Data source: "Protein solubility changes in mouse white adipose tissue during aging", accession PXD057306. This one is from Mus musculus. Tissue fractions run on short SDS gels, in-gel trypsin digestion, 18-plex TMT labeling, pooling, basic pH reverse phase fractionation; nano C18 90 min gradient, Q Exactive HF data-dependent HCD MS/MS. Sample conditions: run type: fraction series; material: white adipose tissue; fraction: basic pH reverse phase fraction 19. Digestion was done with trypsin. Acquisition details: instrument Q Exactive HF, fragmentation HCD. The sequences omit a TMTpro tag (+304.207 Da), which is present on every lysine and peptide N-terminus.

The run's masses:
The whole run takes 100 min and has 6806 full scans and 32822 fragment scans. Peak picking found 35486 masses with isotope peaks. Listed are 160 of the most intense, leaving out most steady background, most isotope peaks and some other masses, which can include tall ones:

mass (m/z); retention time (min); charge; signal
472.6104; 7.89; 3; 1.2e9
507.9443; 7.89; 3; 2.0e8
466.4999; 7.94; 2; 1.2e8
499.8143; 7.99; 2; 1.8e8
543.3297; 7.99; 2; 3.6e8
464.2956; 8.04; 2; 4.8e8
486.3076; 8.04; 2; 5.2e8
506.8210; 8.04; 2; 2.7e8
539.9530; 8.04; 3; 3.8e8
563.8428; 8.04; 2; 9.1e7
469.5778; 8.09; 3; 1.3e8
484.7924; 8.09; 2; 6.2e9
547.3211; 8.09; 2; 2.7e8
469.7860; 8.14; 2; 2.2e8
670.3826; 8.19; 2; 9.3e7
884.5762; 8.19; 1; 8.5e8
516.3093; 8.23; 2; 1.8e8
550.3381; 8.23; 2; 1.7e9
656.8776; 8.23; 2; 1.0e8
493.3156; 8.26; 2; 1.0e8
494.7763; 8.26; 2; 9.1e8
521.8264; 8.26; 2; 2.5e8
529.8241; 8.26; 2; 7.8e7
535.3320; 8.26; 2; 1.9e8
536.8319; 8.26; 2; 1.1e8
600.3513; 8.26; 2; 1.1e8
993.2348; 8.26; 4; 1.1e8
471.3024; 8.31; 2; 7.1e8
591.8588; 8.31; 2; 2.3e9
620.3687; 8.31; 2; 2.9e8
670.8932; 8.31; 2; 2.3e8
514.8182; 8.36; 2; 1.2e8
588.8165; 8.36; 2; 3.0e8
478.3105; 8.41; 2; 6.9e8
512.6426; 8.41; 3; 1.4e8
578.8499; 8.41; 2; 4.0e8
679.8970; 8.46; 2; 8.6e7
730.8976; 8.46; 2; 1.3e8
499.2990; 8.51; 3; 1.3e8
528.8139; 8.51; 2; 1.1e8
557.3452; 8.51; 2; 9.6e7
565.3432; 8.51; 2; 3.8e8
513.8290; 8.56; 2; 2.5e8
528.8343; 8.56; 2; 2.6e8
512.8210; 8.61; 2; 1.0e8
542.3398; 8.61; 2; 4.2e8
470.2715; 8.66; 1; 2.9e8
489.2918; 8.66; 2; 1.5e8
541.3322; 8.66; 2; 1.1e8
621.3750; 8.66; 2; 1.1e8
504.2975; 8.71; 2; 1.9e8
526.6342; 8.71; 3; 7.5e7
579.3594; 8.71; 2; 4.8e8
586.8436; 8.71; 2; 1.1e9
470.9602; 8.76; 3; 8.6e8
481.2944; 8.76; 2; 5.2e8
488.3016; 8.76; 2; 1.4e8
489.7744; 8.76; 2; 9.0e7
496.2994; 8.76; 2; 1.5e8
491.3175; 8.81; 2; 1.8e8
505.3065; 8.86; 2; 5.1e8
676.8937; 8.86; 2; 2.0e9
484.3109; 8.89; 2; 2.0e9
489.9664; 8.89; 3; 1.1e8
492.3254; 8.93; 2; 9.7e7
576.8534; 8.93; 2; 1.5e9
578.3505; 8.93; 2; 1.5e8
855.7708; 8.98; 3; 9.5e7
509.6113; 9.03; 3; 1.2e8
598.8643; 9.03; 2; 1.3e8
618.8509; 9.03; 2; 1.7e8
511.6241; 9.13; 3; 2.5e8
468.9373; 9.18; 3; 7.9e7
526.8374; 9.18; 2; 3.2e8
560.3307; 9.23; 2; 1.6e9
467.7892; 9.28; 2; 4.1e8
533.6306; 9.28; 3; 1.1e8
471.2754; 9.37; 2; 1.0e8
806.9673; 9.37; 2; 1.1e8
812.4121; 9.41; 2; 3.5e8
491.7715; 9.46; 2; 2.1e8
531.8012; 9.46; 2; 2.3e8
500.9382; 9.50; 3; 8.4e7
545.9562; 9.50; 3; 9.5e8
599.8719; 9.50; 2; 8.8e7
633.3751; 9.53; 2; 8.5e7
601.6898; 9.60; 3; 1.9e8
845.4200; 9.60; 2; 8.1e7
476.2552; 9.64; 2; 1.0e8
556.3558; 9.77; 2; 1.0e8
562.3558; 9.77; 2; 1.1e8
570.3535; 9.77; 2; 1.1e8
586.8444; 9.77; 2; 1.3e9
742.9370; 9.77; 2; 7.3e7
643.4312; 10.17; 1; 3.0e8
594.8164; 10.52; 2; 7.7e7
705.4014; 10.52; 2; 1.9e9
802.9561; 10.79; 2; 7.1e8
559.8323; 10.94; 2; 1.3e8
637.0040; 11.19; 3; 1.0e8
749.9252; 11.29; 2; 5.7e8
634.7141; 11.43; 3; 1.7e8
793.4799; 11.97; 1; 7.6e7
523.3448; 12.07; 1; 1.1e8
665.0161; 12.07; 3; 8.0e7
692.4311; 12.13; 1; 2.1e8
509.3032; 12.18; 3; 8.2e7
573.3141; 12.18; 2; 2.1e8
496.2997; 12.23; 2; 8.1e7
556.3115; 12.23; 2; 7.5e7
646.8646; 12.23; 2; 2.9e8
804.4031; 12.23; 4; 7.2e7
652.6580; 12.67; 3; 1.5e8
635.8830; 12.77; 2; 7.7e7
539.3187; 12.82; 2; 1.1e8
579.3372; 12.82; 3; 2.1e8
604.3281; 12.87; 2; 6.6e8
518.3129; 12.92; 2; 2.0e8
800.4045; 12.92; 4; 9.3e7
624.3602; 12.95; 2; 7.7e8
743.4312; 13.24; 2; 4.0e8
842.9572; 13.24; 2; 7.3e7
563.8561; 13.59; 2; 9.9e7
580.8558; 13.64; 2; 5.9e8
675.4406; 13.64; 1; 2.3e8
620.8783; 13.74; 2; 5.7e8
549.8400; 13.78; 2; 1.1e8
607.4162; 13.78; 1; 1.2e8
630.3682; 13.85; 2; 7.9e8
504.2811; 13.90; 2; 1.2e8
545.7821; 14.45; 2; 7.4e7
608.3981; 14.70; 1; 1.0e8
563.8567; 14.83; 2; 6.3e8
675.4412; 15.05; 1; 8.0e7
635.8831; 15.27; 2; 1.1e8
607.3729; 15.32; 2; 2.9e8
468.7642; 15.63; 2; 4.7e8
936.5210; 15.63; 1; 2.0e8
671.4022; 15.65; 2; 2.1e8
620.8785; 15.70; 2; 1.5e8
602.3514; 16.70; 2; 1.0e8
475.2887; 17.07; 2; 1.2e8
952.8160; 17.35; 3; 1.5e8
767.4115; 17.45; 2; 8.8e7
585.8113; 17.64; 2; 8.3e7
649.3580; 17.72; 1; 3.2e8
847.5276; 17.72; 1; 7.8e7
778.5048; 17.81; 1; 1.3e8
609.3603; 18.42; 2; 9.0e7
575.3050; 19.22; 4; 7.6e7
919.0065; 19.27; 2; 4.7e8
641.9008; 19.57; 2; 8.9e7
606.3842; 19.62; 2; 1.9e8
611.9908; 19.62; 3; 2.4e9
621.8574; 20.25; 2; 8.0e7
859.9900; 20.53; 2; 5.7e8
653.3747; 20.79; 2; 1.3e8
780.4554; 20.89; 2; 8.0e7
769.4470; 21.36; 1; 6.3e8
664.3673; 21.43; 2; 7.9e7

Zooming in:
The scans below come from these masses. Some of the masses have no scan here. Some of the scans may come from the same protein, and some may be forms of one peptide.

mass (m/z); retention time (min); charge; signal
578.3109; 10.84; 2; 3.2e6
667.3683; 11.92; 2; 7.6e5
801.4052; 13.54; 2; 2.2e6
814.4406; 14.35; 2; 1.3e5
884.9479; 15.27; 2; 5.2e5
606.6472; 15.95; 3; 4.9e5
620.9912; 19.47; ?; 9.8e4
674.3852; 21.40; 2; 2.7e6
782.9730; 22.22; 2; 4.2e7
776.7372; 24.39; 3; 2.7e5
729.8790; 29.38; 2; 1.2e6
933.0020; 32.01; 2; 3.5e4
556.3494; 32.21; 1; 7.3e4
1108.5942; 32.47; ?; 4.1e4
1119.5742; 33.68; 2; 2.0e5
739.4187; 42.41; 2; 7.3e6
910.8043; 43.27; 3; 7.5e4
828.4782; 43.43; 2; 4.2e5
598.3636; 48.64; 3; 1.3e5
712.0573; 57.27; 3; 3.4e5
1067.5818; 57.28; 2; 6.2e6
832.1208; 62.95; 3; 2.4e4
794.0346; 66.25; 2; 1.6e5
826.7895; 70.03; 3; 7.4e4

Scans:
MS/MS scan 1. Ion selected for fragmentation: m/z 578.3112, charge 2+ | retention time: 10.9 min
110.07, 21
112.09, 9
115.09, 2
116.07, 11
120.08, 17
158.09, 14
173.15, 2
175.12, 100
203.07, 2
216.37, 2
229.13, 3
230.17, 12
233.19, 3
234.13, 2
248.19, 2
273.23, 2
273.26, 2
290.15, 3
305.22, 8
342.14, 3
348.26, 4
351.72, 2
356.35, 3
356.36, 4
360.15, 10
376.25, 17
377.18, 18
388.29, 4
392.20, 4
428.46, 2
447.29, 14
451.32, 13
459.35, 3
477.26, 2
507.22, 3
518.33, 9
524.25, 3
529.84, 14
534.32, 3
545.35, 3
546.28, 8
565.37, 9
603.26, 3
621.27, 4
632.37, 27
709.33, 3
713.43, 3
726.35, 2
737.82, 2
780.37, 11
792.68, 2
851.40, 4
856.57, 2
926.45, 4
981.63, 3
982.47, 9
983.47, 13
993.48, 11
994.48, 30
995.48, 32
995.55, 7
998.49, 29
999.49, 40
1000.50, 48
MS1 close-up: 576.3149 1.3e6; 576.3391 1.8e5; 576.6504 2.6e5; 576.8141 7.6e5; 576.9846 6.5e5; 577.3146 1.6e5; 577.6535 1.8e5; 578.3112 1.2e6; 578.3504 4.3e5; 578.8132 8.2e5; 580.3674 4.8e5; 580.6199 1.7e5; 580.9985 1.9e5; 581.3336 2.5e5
Putative peptide: AAANFSDR
Confidence: 99%
From: CCR4-NOT transcription complex subunit 1 (Cnot1, Q6ZQ08)
Fragment ions: y1 +R at 175.12 | y2 +D at 290.15 | y3 +S at 377.18 | y4 +F at 524.25 | y6 +AN at 709.33 | y7 +A at 780.37 | b1 +A at 376.25 | b2 +A at 447.29 | b3 +A at 518.33 | b4 +N at 632.37 | y1-NH3 at 158.09 | y3-NH3 at 360.15 | y4-NH3 at 507.22 | y5-NH3 at 621.27 | a1 at 348.26 | R-NH3 immonium at 112.09 | F immonium at 120.08 | tag ion at 305.22

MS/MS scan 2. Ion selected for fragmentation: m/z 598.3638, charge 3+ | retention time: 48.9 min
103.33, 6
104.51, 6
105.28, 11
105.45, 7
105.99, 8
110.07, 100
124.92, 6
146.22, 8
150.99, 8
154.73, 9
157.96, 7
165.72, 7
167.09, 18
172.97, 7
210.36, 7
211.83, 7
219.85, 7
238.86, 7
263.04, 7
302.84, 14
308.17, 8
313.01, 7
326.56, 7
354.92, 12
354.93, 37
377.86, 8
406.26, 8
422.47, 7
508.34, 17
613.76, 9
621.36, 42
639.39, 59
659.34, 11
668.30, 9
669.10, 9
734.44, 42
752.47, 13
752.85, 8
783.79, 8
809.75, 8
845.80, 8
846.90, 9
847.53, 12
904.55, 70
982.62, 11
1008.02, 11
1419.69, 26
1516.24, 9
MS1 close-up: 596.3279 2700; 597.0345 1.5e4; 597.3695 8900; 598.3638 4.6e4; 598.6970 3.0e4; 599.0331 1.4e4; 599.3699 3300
Putative peptide: TNTLLGHLMGK
Confidence: 99%
From: Laminin subunit alpha-5 (Lama5, Q61001)
Fragment ions: y2 +GK at 508.34 | y3 +M at 639.39 | y4 +L at 752.47 | b1 +T at 406.26 | b3 +NT at 621.36 | b4 +L at 734.44 | b5 +L at 847.53 | b6 +G at 904.55 | int. LGH at 308.17 | H immonium at 110.07

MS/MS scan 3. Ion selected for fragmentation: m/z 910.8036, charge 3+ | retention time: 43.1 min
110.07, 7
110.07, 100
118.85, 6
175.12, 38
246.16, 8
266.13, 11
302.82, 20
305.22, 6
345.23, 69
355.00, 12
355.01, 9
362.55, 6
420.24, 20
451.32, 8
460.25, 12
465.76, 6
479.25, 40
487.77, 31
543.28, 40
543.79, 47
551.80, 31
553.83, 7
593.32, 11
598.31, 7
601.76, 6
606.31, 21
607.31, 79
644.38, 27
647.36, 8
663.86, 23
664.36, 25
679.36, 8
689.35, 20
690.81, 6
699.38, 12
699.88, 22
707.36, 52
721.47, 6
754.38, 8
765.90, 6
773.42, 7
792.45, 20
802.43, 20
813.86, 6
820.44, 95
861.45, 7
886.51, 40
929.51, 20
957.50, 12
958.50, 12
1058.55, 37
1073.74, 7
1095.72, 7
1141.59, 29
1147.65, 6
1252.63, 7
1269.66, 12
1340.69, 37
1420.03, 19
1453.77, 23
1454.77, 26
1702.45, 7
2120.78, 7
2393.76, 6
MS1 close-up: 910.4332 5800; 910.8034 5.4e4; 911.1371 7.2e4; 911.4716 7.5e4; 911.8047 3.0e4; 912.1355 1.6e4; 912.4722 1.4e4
Putative peptide: DGETIHQQLAQM[Oxidation]GDLEAIDVAR
Confidence: 99%
From: ADP-ribosylhydrolase ARH1 (Adprh, P54923)
Fragment ions: y1 +R at 175.12 | y2 +A at 246.16 | y3 +V at 345.23 | y4 +D at 460.25 | y6 +AI at 644.38 | y7 +E at 773.42 | y8 +L at 886.51 | y10 +GD at 1058.55 | b1 +D at 420.24 | b3 +GE at 606.31 | b4 +T at 707.36 | b5 +I at 820.44 | b6 +H at 957.50 | b6++ at 479.25 | b7++ +Q at 543.28 | b8++ +Q at 607.31 | b9++ +L at 663.86 | b10++ +A at 699.38 | y11-CH4SO at 1141.59 | y12-CH4SO at 1269.66 | y13-CH4SO at 1340.69 | y14-CH4SO at 1453.77 | b4-H2O at 689.35 | b5-H2O at 802.43 | b8-H2O++ at 598.31 | a4 at 679.36 | a5 at 792.45 | a6 at 929.51 | int. HQ at 266.13 | H immonium at 110.07 | tag ion at 305.22 | b7++ 13C at 543.79 | b9++ 13C at 664.36 | b6 13C at 958.50 | y14-CH4SO 13C at 1454.77

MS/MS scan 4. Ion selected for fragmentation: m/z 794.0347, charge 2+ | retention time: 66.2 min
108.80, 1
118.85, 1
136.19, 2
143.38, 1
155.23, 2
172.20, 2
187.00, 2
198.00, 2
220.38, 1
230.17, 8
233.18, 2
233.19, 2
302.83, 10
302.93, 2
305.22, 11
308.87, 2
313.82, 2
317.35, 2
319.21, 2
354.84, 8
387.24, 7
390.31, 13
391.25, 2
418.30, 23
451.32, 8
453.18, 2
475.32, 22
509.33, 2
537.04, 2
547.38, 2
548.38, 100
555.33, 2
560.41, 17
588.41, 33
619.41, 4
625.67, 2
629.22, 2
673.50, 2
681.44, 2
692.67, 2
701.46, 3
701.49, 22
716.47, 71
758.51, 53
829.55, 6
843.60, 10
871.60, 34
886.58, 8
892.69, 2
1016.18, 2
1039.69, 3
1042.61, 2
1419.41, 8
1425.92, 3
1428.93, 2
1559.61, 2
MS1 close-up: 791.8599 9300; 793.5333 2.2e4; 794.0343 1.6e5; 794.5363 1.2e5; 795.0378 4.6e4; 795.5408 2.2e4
Putative peptide: LGLLGLPAPK
Confidence: 99%
From: Cell division cycle 5-like protein (Cdc5l, Q6A068)
Fragment ions: y1 +K at 451.32 | y2 +P at 548.38 | y3 +A at 619.41 | y4 +P at 716.47 | y5 +L at 829.55 | y6 +G at 886.58 | b1 +L at 418.30 | b2 +G at 475.32 | b3 +L at 588.41 | b4 +L at 701.49 | b5 +G at 758.51 | b6 +L at 871.60 | b8 +PA at 1039.69 | a1 at 390.31 | a3 at 560.41 | a4 at 673.50 | a6 at 843.60 | tag ion at 305.22

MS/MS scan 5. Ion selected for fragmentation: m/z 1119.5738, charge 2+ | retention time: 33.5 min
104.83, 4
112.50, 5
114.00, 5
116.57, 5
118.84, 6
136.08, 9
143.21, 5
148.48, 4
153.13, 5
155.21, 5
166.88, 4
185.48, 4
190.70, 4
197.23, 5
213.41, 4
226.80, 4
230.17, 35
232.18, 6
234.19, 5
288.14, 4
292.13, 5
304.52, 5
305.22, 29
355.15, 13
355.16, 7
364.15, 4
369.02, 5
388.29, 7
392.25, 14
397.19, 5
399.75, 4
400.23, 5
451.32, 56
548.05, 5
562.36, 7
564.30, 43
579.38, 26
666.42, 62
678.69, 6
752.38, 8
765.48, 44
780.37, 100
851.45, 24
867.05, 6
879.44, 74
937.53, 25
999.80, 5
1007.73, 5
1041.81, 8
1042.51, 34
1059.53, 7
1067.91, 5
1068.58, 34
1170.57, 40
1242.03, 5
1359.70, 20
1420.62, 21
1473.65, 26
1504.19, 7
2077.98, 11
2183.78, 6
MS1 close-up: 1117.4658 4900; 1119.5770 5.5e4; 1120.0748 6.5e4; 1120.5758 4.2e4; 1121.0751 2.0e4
Putative peptide: SGDSEVYQMGDVSQK
Confidence: 99%
From: Single-stranded DNA-binding protein, mitochondrial (Ssbp1, Q9CYR0)
Fragment ions: y1 +K at 451.32 | y2 +Q at 579.38 | y3 +S at 666.42 | y4 +V at 765.48 | y6 +GD at 937.53 | y7 +M at 1068.58 | y9 +YQ at 1359.70 | b1 +S at 392.25 | b3 +GD at 564.30 | b5 +SE at 780.37 | b6 +V at 879.44 | b7 +Y at 1042.51 | b8 +Q at 1170.57 | b11 +MGD at 1473.65 | y2-NH3 at 562.36 | a5 at 752.38 | a6 at 851.45 | int. YQ at 292.13 | Y immonium at 136.08 | tag ion at 305.22

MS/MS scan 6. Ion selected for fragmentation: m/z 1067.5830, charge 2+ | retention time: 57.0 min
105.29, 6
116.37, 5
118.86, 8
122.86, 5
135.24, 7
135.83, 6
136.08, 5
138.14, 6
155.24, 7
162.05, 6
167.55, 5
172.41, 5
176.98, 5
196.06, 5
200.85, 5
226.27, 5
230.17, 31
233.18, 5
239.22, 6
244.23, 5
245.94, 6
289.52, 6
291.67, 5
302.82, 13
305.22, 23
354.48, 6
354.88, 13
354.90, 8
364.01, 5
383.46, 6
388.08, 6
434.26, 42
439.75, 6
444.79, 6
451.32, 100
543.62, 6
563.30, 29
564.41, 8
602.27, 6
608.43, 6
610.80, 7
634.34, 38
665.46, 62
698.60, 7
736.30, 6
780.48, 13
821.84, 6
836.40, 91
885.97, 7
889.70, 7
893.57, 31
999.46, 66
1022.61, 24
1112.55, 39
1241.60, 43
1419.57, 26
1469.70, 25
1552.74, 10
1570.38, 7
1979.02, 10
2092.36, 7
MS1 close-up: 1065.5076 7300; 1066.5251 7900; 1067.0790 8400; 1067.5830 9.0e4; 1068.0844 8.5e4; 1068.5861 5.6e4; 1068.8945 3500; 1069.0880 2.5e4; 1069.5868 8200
Putative peptide: EEASDYLELDTIK
Confidence: 99%
From: Endoplasmin (Hsp90b1, P08113)
Fragment ions: y1 +K at 451.32 | y2 +I at 564.41 | y3 +T at 665.46 | y4 +D at 780.48 | y5 +L at 893.57 | y6 +E at 1022.61 | b1 +E at 434.26 | b2 +E at 563.30 | b3 +A at 634.34 | b5 +SD at 836.40 | b6 +Y at 999.46 | b7 +L at 1112.55 | b8 +E at 1241.60 | b10 +LD at 1469.70 | b11-H2O at 1552.74 | Y immonium at 136.08 | tag ion at 305.22

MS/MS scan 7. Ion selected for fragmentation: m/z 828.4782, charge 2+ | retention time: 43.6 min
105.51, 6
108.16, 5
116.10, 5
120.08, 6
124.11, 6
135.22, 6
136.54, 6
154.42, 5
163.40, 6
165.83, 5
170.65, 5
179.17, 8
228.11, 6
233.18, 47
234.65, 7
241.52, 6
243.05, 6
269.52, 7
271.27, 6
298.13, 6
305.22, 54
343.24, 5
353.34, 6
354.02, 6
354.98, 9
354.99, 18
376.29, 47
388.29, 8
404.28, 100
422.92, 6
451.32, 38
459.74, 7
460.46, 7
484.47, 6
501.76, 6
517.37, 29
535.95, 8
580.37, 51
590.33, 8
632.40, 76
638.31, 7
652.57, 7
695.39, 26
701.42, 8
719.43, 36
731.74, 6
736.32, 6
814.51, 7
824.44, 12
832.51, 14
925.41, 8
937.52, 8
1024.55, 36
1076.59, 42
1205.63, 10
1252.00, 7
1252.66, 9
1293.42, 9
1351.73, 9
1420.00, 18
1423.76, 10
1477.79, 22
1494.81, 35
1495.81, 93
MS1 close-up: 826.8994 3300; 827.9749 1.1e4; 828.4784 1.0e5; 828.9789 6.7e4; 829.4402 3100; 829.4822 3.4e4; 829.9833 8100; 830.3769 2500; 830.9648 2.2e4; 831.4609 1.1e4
Putative peptide: VIDSLEDEK
Confidence: 99%
From: Synemin (Synm, Q70IV5)
Fragment ions: y1 +K at 451.32 | y2 +E at 580.37 | y3 +D at 695.39 | y4 +E at 824.44 | y5 +L at 937.52 | y6 +S at 1024.55 | y8 +ID at 1252.66 | b1 +V at 404.28 | b2 +I at 517.37 | b3 +D at 632.40 | b4 +S at 719.43 | b5 +L at 832.51 | b7 +ED at 1076.59 | b8 +E at 1205.63 | b4-H2O at 701.42 | b5-H2O at 814.51 | a1 at 376.29 | tag ion at 305.22

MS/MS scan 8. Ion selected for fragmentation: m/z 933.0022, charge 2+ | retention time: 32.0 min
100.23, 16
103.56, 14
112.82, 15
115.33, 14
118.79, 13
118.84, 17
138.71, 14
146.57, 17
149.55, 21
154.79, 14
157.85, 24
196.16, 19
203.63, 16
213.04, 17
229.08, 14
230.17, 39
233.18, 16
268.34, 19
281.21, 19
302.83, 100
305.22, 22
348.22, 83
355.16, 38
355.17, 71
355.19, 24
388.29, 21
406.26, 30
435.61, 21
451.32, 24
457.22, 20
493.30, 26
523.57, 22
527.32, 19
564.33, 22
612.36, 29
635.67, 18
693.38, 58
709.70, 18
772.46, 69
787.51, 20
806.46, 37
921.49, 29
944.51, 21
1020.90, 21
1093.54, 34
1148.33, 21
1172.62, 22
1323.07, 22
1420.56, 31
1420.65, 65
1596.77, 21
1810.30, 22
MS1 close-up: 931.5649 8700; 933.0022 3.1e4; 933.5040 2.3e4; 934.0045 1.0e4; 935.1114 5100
Putative peptide: TSAEIDGDFSSK
Confidence: 99%
From: Unconventional myosin-IXb (Myo9b, Q9QY06)
Fragment ions: y1 +K at 451.32 | y4 +FSS at 772.46 | y6 +GD at 944.51 | y8 +ID at 1172.62 | b1 +T at 406.26 | b2 +S at 493.30 | b3 +A at 564.33 | b4 +E at 693.38 | b5 +I at 806.46 | b6 +D at 921.49 | b8 +GD at 1093.54 | tag ion at 305.22

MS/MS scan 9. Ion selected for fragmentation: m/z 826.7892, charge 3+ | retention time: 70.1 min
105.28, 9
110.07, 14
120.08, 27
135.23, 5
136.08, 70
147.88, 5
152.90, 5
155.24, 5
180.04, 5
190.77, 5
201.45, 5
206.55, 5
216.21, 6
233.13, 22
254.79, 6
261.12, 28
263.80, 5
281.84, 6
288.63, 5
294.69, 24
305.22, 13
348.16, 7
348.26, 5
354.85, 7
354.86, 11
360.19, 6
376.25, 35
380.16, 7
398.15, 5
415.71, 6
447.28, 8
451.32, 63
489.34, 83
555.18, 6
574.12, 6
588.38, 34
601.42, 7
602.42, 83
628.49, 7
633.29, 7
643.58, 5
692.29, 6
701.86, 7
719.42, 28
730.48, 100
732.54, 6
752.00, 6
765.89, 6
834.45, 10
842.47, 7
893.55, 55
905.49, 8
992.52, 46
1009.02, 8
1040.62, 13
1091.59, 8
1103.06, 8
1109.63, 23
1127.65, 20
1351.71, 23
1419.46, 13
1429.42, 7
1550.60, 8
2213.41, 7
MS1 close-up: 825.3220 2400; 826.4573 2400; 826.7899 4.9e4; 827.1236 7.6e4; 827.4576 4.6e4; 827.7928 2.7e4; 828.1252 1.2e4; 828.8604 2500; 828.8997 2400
Putative peptide: ALIQYFSPYVSADMHK
Confidence: 99%
From: COP9 signalosome complex subunit 1 (Gps1, Q99LD4)
Fragment ions: y1 +K at 451.32 | y2 +H at 588.38 | y2++ at 294.69 | y3 +M at 719.42 | y4 +D at 834.45 | y5 +A at 905.49 | y6 +S at 992.52 | y7 +V at 1091.59 | y9 +PY at 1351.71 | b1 +A at 376.25 | b2 +L at 489.34 | b3 +I at 602.42 | b4 +Q at 730.48 | b5 +Y at 893.55 | b6 +F at 1040.62 | b7 +S at 1127.65 | b7-H2O at 1109.63 | a1 at 348.26 | int. PY-CO at 233.13 | int. PY at 261.12 | int. SPY at 348.16 | int. PYV at 360.19 | int. PYVSAD at 633.29 | H immonium at 110.07 | F immonium at 120.08 | Y immonium at 136.08 | tag ion at 305.22

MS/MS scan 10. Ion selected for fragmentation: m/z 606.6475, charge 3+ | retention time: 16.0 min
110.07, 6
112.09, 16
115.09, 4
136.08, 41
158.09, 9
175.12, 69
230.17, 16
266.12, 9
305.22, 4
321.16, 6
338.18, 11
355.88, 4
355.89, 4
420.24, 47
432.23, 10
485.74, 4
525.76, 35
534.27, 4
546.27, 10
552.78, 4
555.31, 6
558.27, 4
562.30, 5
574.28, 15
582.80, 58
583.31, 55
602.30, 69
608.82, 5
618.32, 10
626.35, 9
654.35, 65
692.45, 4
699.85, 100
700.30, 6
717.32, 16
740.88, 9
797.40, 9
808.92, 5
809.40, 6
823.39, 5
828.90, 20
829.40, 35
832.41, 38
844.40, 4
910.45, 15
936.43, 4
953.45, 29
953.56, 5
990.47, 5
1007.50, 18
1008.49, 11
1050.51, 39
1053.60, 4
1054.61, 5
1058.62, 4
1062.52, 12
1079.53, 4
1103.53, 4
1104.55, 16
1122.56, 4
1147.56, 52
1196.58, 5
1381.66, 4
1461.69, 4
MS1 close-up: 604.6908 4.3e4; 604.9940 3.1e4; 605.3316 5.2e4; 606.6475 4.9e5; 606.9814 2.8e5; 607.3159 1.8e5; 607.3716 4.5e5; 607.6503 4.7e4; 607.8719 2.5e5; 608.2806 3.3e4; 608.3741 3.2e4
Putative peptide: DYAPPPRDYTYR
Confidence: 99%
From: RNA-binding motif protein, X chromosome (Rbmx, Q9WV02) (or a close relative)
Fragment ions: y1 +R at 175.12 | y2 +Y at 338.18 | y4 +YT at 602.30 | y5 +D at 717.32 | y7++ +PR at 485.74 | y8++ +P at 534.27 | y9++ +P at 582.80 | y10++ +A at 618.32 | y11++ +Y at 699.85 | b1 +D at 420.24 | b2 +Y at 583.31 | b3 +A at 654.35 | b8++ at 608.82 | b10++ +YT at 740.88 | y1-NH3 at 158.09 | y2-NH3 at 321.16 | y5-NH3 at 700.30 | y7-NH3 at 953.45 | y8-NH3 at 1050.51 | y8-NH3++ at 525.76 | y9-NH3 at 1147.56 | y9-NH3++ at 574.28 | y11-NH3 at 1381.66 | a2 at 555.31 | a3 at 626.35 | R-NH3 immonium at 112.09 | Y immonium at 136.08 | tag ion at 305.22

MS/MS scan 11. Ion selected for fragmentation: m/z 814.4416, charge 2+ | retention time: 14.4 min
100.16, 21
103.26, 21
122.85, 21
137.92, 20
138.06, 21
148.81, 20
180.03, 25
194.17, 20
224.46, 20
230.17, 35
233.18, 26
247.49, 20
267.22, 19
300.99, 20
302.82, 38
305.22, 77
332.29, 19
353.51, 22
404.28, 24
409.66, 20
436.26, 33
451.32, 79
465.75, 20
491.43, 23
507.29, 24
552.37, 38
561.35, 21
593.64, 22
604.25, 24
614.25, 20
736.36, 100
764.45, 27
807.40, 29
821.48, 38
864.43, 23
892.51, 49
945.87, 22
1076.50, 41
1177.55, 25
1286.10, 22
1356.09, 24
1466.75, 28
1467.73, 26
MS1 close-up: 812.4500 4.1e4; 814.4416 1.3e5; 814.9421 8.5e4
Putative peptide: MANDAGPDTK
Confidence: 99%
From: ATP-dependent RNA helicase DDX18 (Ddx18, Q8K363)
Fragment ions: y1 +K at 451.32 | y2 +T at 552.37 | y4 +PD at 764.45 | y5 +G at 821.48 | y6 +A at 892.51 | b1 +M at 436.26 | b2 +A at 507.29 | b4 +ND at 736.36 | b5 +A at 807.40 | b6 +G at 864.43 | b8 +PD at 1076.50 | b9 +T at 1177.55 | tag ion at 305.22

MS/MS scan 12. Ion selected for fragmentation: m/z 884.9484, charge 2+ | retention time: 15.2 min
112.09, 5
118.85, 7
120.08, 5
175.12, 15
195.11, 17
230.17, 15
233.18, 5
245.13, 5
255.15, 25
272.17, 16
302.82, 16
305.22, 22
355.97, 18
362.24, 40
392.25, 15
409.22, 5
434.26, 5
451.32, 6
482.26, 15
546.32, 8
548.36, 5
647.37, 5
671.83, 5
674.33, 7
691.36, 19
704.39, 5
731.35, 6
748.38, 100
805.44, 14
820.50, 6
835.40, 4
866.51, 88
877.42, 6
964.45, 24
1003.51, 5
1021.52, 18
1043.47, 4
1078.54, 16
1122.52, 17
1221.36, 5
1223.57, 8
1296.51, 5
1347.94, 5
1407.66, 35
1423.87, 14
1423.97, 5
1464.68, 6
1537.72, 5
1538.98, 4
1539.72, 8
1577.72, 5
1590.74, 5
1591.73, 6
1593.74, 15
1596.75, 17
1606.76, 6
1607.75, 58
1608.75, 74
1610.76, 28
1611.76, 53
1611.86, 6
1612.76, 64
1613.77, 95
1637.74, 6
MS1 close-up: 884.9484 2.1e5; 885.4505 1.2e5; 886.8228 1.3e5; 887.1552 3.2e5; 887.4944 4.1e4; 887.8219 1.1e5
Putative peptide: GPSTGTSEGPGGAFSR
Confidence: 99%
From: WASH complex subunit 1 (Washc1, Q8VDD8)
Fragment ions: y1 +R at 175.12 | y3 +FS at 409.22 | y7 at 691.36 | y8 +G at 748.38 | y9 +E at 877.42 | y10 +S at 964.45 | y12 +GT at 1122.52 | y13 +T at 1223.57 | y15 +PS at 1407.66 | b1 +G at 362.24 | b3 +PS at 546.32 | b4 +T at 647.37 | b5 +G at 704.39 | b6 +T at 805.44 | b8 +SE at 1021.52 | b9 +G at 1078.54 | y2-NH3 at 245.13 | y7-NH3 at 674.33 | y8-NH3 at 731.35 | b8-H2O at 1003.51 | R-NH3 immonium at 112.09 | F immonium at 120.08 | tag ion at 305.22

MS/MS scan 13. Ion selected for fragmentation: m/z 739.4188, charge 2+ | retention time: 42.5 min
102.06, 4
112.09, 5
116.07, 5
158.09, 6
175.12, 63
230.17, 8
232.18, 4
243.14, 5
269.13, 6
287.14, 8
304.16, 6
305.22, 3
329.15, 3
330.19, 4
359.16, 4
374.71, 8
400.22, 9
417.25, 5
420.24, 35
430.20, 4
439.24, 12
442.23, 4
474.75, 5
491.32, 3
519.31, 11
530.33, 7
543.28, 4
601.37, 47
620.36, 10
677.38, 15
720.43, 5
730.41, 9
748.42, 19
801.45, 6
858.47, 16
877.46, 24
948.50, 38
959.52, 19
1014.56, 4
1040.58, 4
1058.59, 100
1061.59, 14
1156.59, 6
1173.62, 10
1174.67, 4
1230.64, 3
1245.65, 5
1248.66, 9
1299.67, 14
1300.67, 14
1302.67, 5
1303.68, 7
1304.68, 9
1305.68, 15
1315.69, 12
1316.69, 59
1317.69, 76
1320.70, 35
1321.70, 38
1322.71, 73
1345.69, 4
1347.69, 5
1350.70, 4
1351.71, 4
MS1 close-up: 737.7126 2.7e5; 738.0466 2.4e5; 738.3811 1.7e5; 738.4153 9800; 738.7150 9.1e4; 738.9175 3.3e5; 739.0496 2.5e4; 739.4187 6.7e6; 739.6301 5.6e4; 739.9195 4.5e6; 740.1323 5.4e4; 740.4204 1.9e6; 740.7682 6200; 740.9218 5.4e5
Putative peptide: DVTGAEALLER
Confidence: 99%
From: Spectrin alpha chain, non-erythrocytic 1 (Sptan1, P16546)
Fragment ions: y1 +R at 175.12 | y2 +E at 304.16 | y3 +L at 417.25 | y4 +L at 530.33 | y5 +A at 601.37 | y6 +E at 730.41 | y7 +A at 801.45 | y8 +G at 858.47 | y9 +T at 959.52 | y10 +V at 1058.59 | b1 +D at 420.24 | b2 +V at 519.31 | b3 +T at 620.36 | b4 +G at 677.38 | b5 +A at 748.42 | b6 +E at 877.46 | b7 +A at 948.50 | b8 +L at 1061.59 | b9 +L at 1174.67 | y1-NH3 at 158.09 | y2-NH3 at 287.14 | y3-NH3 at 400.22 | y10-H2O at 1040.58 | a2 at 491.32 | a5 at 720.43 | int. LE at 243.14 | int. GAEA at 329.15 | int. TGAE at 359.16 | E immonium at 102.06 | R-NH3 immonium at 112.09 | tag ion at 305.22

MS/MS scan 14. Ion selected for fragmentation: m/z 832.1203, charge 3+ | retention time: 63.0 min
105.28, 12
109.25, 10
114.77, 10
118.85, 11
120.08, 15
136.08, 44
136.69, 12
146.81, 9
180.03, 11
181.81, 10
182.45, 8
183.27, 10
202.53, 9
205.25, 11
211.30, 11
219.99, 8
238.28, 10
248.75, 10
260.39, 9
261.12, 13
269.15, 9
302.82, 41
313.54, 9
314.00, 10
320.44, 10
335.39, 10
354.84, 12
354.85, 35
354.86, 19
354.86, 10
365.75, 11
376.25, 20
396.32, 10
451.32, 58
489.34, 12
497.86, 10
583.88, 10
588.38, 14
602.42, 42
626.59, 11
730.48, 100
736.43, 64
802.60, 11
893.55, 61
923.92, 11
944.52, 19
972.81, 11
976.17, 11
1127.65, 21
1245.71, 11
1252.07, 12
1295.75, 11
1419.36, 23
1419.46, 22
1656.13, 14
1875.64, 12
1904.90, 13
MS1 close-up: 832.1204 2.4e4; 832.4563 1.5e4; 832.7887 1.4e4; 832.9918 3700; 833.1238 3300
Against scan 9, the neutral mass is about 15.99 Da heavier. Recurring here: scan 9's b1, b2, b3, b4, b5, b7, y1 and y2.
Putative peptide: ALIQYFSPYVSADM[Oxidation]HK
Confidence: 99%
From: COP9 signalosome complex subunit 1 (Gps1, Q99LD4)
Fragment ions: y1 +K at 451.32 | y2 +H at 588.38 | b1 +A at 376.25 | b2 +L at 489.34 | b3 +I at 602.42 | b4 +Q at 730.48 | b5 +Y at 893.55 | b7 +FS at 1127.65 | y6-CH4SO at 944.52 | F immonium at 120.08 | Y immonium at 136.08

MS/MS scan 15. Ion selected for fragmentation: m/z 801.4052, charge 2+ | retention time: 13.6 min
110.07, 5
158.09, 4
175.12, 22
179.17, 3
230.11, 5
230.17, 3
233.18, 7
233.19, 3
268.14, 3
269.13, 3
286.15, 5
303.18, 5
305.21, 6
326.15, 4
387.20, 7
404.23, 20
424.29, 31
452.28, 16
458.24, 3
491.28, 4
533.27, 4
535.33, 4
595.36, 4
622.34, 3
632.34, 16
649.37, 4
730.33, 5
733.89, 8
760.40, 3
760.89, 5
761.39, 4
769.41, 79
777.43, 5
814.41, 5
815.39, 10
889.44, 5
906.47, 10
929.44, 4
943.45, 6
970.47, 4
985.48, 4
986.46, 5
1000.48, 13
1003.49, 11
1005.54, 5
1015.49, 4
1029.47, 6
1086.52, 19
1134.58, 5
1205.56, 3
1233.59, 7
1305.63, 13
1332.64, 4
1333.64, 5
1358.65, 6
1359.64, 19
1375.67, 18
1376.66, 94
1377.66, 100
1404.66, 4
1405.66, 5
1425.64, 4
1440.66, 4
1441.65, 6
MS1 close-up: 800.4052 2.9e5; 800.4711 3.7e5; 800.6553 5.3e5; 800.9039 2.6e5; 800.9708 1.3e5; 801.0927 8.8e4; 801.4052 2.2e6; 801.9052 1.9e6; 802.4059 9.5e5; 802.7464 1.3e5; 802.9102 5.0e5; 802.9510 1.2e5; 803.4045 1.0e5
Putative peptide: FM[Oxidation]NQEVETQR
Confidence: 99%
From: Laminin subunit alpha-5 (Lama5, Q61001)
Fragment ions: y1 +R at 175.12 | y2 +Q at 303.18 | y3 +T at 404.23 | y4 +E at 533.27 | y5 +V at 632.34 | y6 +E at 761.39 | y7 +Q at 889.44 | y8 +N at 1003.49 | b1 +F at 452.28 | b5 at 970.47 | y1-NH3 at 158.09 | y2-NH3 at 286.15 | y3-NH3 at 387.20 | y8-H2O at 985.48 | y8-NH3 at 986.46 | y9-CH4SO at 1086.52 | b2-CH4SO at 535.33 | b3-CH4SO at 649.37 | b4-CH4SO at 777.43 | b5-CH4SO at 906.47 | b6-CH4SO at 1005.54 | b7-CH4SO at 1134.58 | a1 at 424.29 | p-CH4SO++ at 769.41 | tag ion at 305.21

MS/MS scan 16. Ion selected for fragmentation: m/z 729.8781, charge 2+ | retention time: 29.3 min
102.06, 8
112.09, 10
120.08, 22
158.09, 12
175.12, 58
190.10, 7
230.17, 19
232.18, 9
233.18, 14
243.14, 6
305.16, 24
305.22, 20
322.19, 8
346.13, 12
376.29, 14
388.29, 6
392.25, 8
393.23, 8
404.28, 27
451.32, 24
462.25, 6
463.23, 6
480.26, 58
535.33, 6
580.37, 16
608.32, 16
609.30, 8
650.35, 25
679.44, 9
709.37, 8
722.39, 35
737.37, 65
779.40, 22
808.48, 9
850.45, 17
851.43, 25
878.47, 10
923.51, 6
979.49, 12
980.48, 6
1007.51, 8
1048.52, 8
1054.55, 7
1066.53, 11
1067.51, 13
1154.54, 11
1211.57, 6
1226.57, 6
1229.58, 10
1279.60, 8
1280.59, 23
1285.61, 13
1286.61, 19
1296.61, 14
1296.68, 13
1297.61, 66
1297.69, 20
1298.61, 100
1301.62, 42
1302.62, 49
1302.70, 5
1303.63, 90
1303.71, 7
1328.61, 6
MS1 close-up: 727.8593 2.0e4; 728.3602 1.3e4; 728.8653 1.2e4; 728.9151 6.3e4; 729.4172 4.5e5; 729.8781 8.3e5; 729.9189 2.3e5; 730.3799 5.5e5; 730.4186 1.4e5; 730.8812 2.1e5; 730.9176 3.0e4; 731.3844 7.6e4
Putative peptide: SSEEIESAFR
Confidence: 99%
From: Spectrin alpha chain, non-erythrocytic 1 (Sptan1, P16546)
Fragment ions: y1 +R at 175.12 | y2 +F at 322.19 | y3 +A at 393.23 | y4 +S at 480.26 | y5 +E at 609.30 | y6 +I at 722.39 | y7 +E at 851.43 | y8 +E at 980.48 | y9 +S at 1067.51 | b1 +S at 392.25 | b3 +SE at 608.32 | b4 +E at 737.37 | b5 +I at 850.45 | b6 +E at 979.49 | b7 +S at 1066.53 | y1-NH3 at 158.09 | y2-NH3 at 305.16 | y4-H2O at 462.25 | y4-NH3 at 463.23 | b7-H2O at 1048.52 | a4 at 709.37 | int. SEE at 346.13 | E immonium at 102.06 | R-NH3 immonium at 112.09 | F immonium at 120.08 | tag ion at 305.22
Likely also present: VMDEVEK [z=2] - y1 at 451.32 | b2 at 535.33 | y2 at 580.37 | b3 at 650.35 | y3 at 679.44 | b4 at 779.40 | y4 at 808.48 | b5 at 878.47 | y5 at 923.51 | b6 at 1007.51 | y6 at 1054.55

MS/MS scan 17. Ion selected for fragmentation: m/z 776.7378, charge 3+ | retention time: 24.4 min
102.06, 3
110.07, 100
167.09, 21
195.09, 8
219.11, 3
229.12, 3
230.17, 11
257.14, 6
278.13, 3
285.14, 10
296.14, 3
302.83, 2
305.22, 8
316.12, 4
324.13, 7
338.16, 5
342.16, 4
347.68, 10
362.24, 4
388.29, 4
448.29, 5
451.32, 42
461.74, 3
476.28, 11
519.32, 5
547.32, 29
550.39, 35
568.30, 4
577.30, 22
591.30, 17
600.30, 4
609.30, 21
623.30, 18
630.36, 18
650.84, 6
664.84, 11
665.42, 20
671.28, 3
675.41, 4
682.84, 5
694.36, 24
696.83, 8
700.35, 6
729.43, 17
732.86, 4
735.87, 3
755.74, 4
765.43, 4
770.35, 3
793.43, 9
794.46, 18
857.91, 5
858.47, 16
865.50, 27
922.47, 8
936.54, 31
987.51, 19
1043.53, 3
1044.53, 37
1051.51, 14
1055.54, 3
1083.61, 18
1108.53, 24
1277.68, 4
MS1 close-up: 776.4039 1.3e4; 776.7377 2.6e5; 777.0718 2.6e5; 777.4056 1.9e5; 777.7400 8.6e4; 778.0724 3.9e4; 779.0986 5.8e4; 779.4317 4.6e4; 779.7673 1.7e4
Putative peptide: GNAM[Oxidation]VEEGHFAAEDVK
Confidence: 99%
From: Spectrin alpha chain, non-erythrocytic 1 (Sptan1, P16546)
Fragment ions: y1 +K at 451.32 | y2 +V at 550.39 | y3 +D at 665.42 | y4 +E at 794.46 | y5 +A at 865.50 | y6 +A at 936.54 | y7 +F at 1083.61 | y9 +GH at 1277.68 | b1 +G at 362.24 | b2 +N at 476.28 | b3 +A at 547.32 | b4 +M[Oxidation] at 694.36 | b5 +V at 793.43 | b6 +E at 922.47 | b7 +E at 1051.51 | b8 +G at 1108.53 | b9++ +H at 623.30 | b10++ +F at 696.83 | b4-CH4SO at 630.36 | b5-CH4SO at 729.43 | b6-CH4SO at 858.47 | b7-CH4SO at 987.51 | b8-CH4SO at 1044.53 | a2 at 448.29 | a3 at 519.32 | a5 at 765.43 | int. GH-CO at 167.09 | int. GH at 195.09 | int. FA at 219.11 | int. VE at 229.12 | int. HF-CO at 257.14 | int. HF at 285.14 | int. EEG at 316.12 | int. EGH at 324.13 | int. GHF at 342.16 | E immonium at 102.06 | H immonium at 110.07 | tag ion at 305.22

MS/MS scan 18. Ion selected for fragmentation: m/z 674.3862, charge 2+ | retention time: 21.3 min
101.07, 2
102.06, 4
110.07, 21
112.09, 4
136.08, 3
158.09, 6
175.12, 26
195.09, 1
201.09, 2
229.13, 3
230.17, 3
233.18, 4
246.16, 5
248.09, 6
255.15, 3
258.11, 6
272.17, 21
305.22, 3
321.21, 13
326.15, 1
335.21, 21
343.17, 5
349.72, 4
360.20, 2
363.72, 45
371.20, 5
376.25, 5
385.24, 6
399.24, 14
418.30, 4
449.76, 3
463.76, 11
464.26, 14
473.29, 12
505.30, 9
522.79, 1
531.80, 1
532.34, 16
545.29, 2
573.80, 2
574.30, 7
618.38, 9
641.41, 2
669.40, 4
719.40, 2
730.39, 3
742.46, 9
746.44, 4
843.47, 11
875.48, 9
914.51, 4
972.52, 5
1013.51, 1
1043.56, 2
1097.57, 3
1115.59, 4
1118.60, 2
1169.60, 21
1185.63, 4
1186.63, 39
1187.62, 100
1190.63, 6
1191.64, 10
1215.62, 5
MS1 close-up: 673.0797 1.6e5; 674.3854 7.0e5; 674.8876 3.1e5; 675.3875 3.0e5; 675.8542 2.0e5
Putative peptide: AELQELNAR
Confidence: 99%
From: Synemin (Synm, Q70IV5)
Fragment ions: y1 +R at 175.12 | y2 +A at 246.16 | y3 +N at 360.20 | y4 +L at 473.29 | y6 +QE at 730.39 | y7 +L at 843.47 | y8 +E at 972.52 | b1 +A at 376.25 | b2 +E at 505.30 | b3 +L at 618.38 | b4 +Q at 746.44 | b5 +E at 875.48 | y1-NH3 at 158.09 | y2-NH3 at 229.13 | y3-NH3 at 343.17 | Q immonium at 101.07 | E immonium at 102.06 | R-NH3 immonium at 112.09 | tag ion at 305.22

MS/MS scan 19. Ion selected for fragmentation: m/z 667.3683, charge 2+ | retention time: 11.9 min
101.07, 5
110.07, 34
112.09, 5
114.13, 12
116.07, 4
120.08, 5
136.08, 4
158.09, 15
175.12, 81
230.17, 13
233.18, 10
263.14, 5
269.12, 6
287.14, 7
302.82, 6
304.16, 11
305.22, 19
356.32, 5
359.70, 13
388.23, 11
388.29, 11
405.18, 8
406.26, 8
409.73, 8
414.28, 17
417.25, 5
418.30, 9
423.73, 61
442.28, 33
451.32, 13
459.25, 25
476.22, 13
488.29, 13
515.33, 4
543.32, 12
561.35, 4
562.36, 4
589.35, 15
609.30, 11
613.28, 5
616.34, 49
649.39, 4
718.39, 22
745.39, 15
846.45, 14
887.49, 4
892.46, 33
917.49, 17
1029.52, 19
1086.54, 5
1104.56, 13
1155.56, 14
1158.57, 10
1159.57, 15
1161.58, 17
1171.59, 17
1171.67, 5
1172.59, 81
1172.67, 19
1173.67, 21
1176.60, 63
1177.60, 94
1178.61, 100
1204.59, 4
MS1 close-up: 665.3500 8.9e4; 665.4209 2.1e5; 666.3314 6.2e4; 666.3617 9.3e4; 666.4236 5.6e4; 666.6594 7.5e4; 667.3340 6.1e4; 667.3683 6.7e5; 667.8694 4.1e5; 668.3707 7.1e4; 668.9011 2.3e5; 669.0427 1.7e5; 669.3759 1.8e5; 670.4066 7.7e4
Putative peptide: HFEQAIER
Confidence: 99%
From: Mitochondrial inner membrane m-AAA protease component AFG3L2 (Afg3l2, Q8JZQ2) (or a close relative)
Fragment ions: y1 +R at 175.12 | y2 +E at 304.16 | y3 +I at 417.25 | y4 +A at 488.29 | y5 +Q at 616.34 | y6 +E at 745.39 | y7 +F at 892.46 | b1 +H at 442.28 | b2 +F at 589.35 | b3 +E at 718.39 | b4 +Q at 846.45 | b4++ at 423.73 | b5 +A at 917.49 | b5++ at 459.25 | y1-NH3 at 158.09 | y2-NH3 at 287.14 | a1 at 414.28 | a2 at 561.35 | int. FEQ at 405.18 | int. FEQA at 476.22 | Q immonium at 101.07 | H immonium at 110.07 | R-NH3 immonium at 112.09 | F immonium at 120.08 | tag ion at 305.22

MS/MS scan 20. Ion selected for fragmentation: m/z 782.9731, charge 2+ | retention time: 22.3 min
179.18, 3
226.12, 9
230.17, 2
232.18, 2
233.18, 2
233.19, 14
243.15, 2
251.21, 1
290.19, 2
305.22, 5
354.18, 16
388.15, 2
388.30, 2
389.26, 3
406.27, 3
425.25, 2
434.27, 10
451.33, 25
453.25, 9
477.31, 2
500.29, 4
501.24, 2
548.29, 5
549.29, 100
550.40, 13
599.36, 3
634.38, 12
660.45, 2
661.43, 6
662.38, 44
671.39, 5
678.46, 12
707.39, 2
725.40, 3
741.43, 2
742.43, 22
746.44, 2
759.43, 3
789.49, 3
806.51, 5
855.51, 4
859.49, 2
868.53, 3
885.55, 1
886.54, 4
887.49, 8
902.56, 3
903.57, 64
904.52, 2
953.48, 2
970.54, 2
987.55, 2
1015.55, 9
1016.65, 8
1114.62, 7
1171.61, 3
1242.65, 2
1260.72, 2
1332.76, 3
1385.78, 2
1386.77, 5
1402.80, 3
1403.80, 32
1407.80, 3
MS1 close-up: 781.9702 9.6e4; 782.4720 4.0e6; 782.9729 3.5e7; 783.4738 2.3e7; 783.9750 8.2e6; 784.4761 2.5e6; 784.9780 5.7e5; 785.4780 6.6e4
Putative peptide: EDIPQQVK
Confidence: 90%
From: Seminal vesicle secretory protein 3A (Svs3a, F2Z472)
Fragment ions: y1 +K at 451.33 | y2 +V at 550.40 | y3 +Q at 678.46 | y4 +Q at 806.51 | y5 +P at 903.57 | y6 +I at 1016.65 | b1 +E at 434.27 | b2 +D at 549.29 | b3 +I at 662.38 | b4 +P at 759.43 | b5 +Q at 887.49 | b6 +Q at 1015.55 | b7 +V at 1114.62 | y3-H2O at 660.45 | y3-NH3 at 661.43 | y4-NH3 at 789.49 | y5-NH3 at 886.54 | b4-H2O at 741.43 | a1 at 406.27 | a3 at 634.38 | a5 at 859.49 | a6 at 987.55 | int. PQ at 226.12 | int. PQQ at 354.18 | int. PQQV at 453.25

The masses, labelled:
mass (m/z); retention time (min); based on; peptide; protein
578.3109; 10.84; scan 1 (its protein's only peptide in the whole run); AAANFSDR; Cnot1 (rests on one peptide)
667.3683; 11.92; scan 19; HFEQAIER; Afg3l2 (or a close relative)
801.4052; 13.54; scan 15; FM[Oxidation]NQEVETQR; Lama5
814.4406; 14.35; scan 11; MANDAGPDTK; Ddx18
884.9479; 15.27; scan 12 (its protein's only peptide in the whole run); GPSTGTSEGPGGAFSR; Washc1 (rests on one peptide)
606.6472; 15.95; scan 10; DYAPPPRDYTYR; Rbmx (or a close relative)
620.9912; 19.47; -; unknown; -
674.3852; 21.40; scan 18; AELQELNAR; Synm
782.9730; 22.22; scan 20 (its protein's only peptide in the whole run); EDIPQQVK; Svs3a (rests on one peptide)
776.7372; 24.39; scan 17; GNAM[Oxidation]VEEGHFAAEDVK; Sptan1
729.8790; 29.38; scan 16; SSEEIESAFR; Sptan1
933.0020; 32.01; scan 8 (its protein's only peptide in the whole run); TSAEIDGDFSSK; Myo9b (rests on one peptide)
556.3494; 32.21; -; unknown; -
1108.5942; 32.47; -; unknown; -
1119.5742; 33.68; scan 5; SGDSEVYQMGDVSQK; Ssbp1
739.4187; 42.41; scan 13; DVTGAEALLER; Sptan1
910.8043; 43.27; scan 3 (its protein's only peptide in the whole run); DGETIHQQLAQM[Oxidation]GDLEAIDVAR; Adprh (rests on one peptide)
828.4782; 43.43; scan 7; VIDSLEDEK; Synm
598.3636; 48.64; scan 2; TNTLLGHLMGK; Lama5
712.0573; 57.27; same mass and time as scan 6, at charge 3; EEASDYLELDTIK; Hsp90b1
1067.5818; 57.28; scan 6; EEASDYLELDTIK; Hsp90b1
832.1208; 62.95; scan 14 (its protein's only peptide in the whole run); ALIQYFSPYVSADM[Oxidation]HK; Gps1 (rests on one peptide)
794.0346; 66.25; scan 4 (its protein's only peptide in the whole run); LGLLGLPAPK; Cdc5l (rests on one peptide)
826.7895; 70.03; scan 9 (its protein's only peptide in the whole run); ALIQYFSPYVSADMHK; Gps1 (rests on one peptide)

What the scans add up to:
- Scans 2 and 15: 2 peptides of Laminin subunit alpha-5 (Lama5, Q61001). These scans cover residues 271-281 and 3189-3198 of its 3718 residues.
- Scans 7 and 18: 2 peptides of Synemin (Synm, Q70IV5). These scans cover residues 13-21 and 272-280 of its 1561 residues.
- Scans 13, 16 and 17: 3 peptides of Spectrin alpha chain, non-erythrocytic 1 (Sptan1, P16546). These scans cover residues 847-862, 1370-1380 and 2405-2414 of its 2472 residues.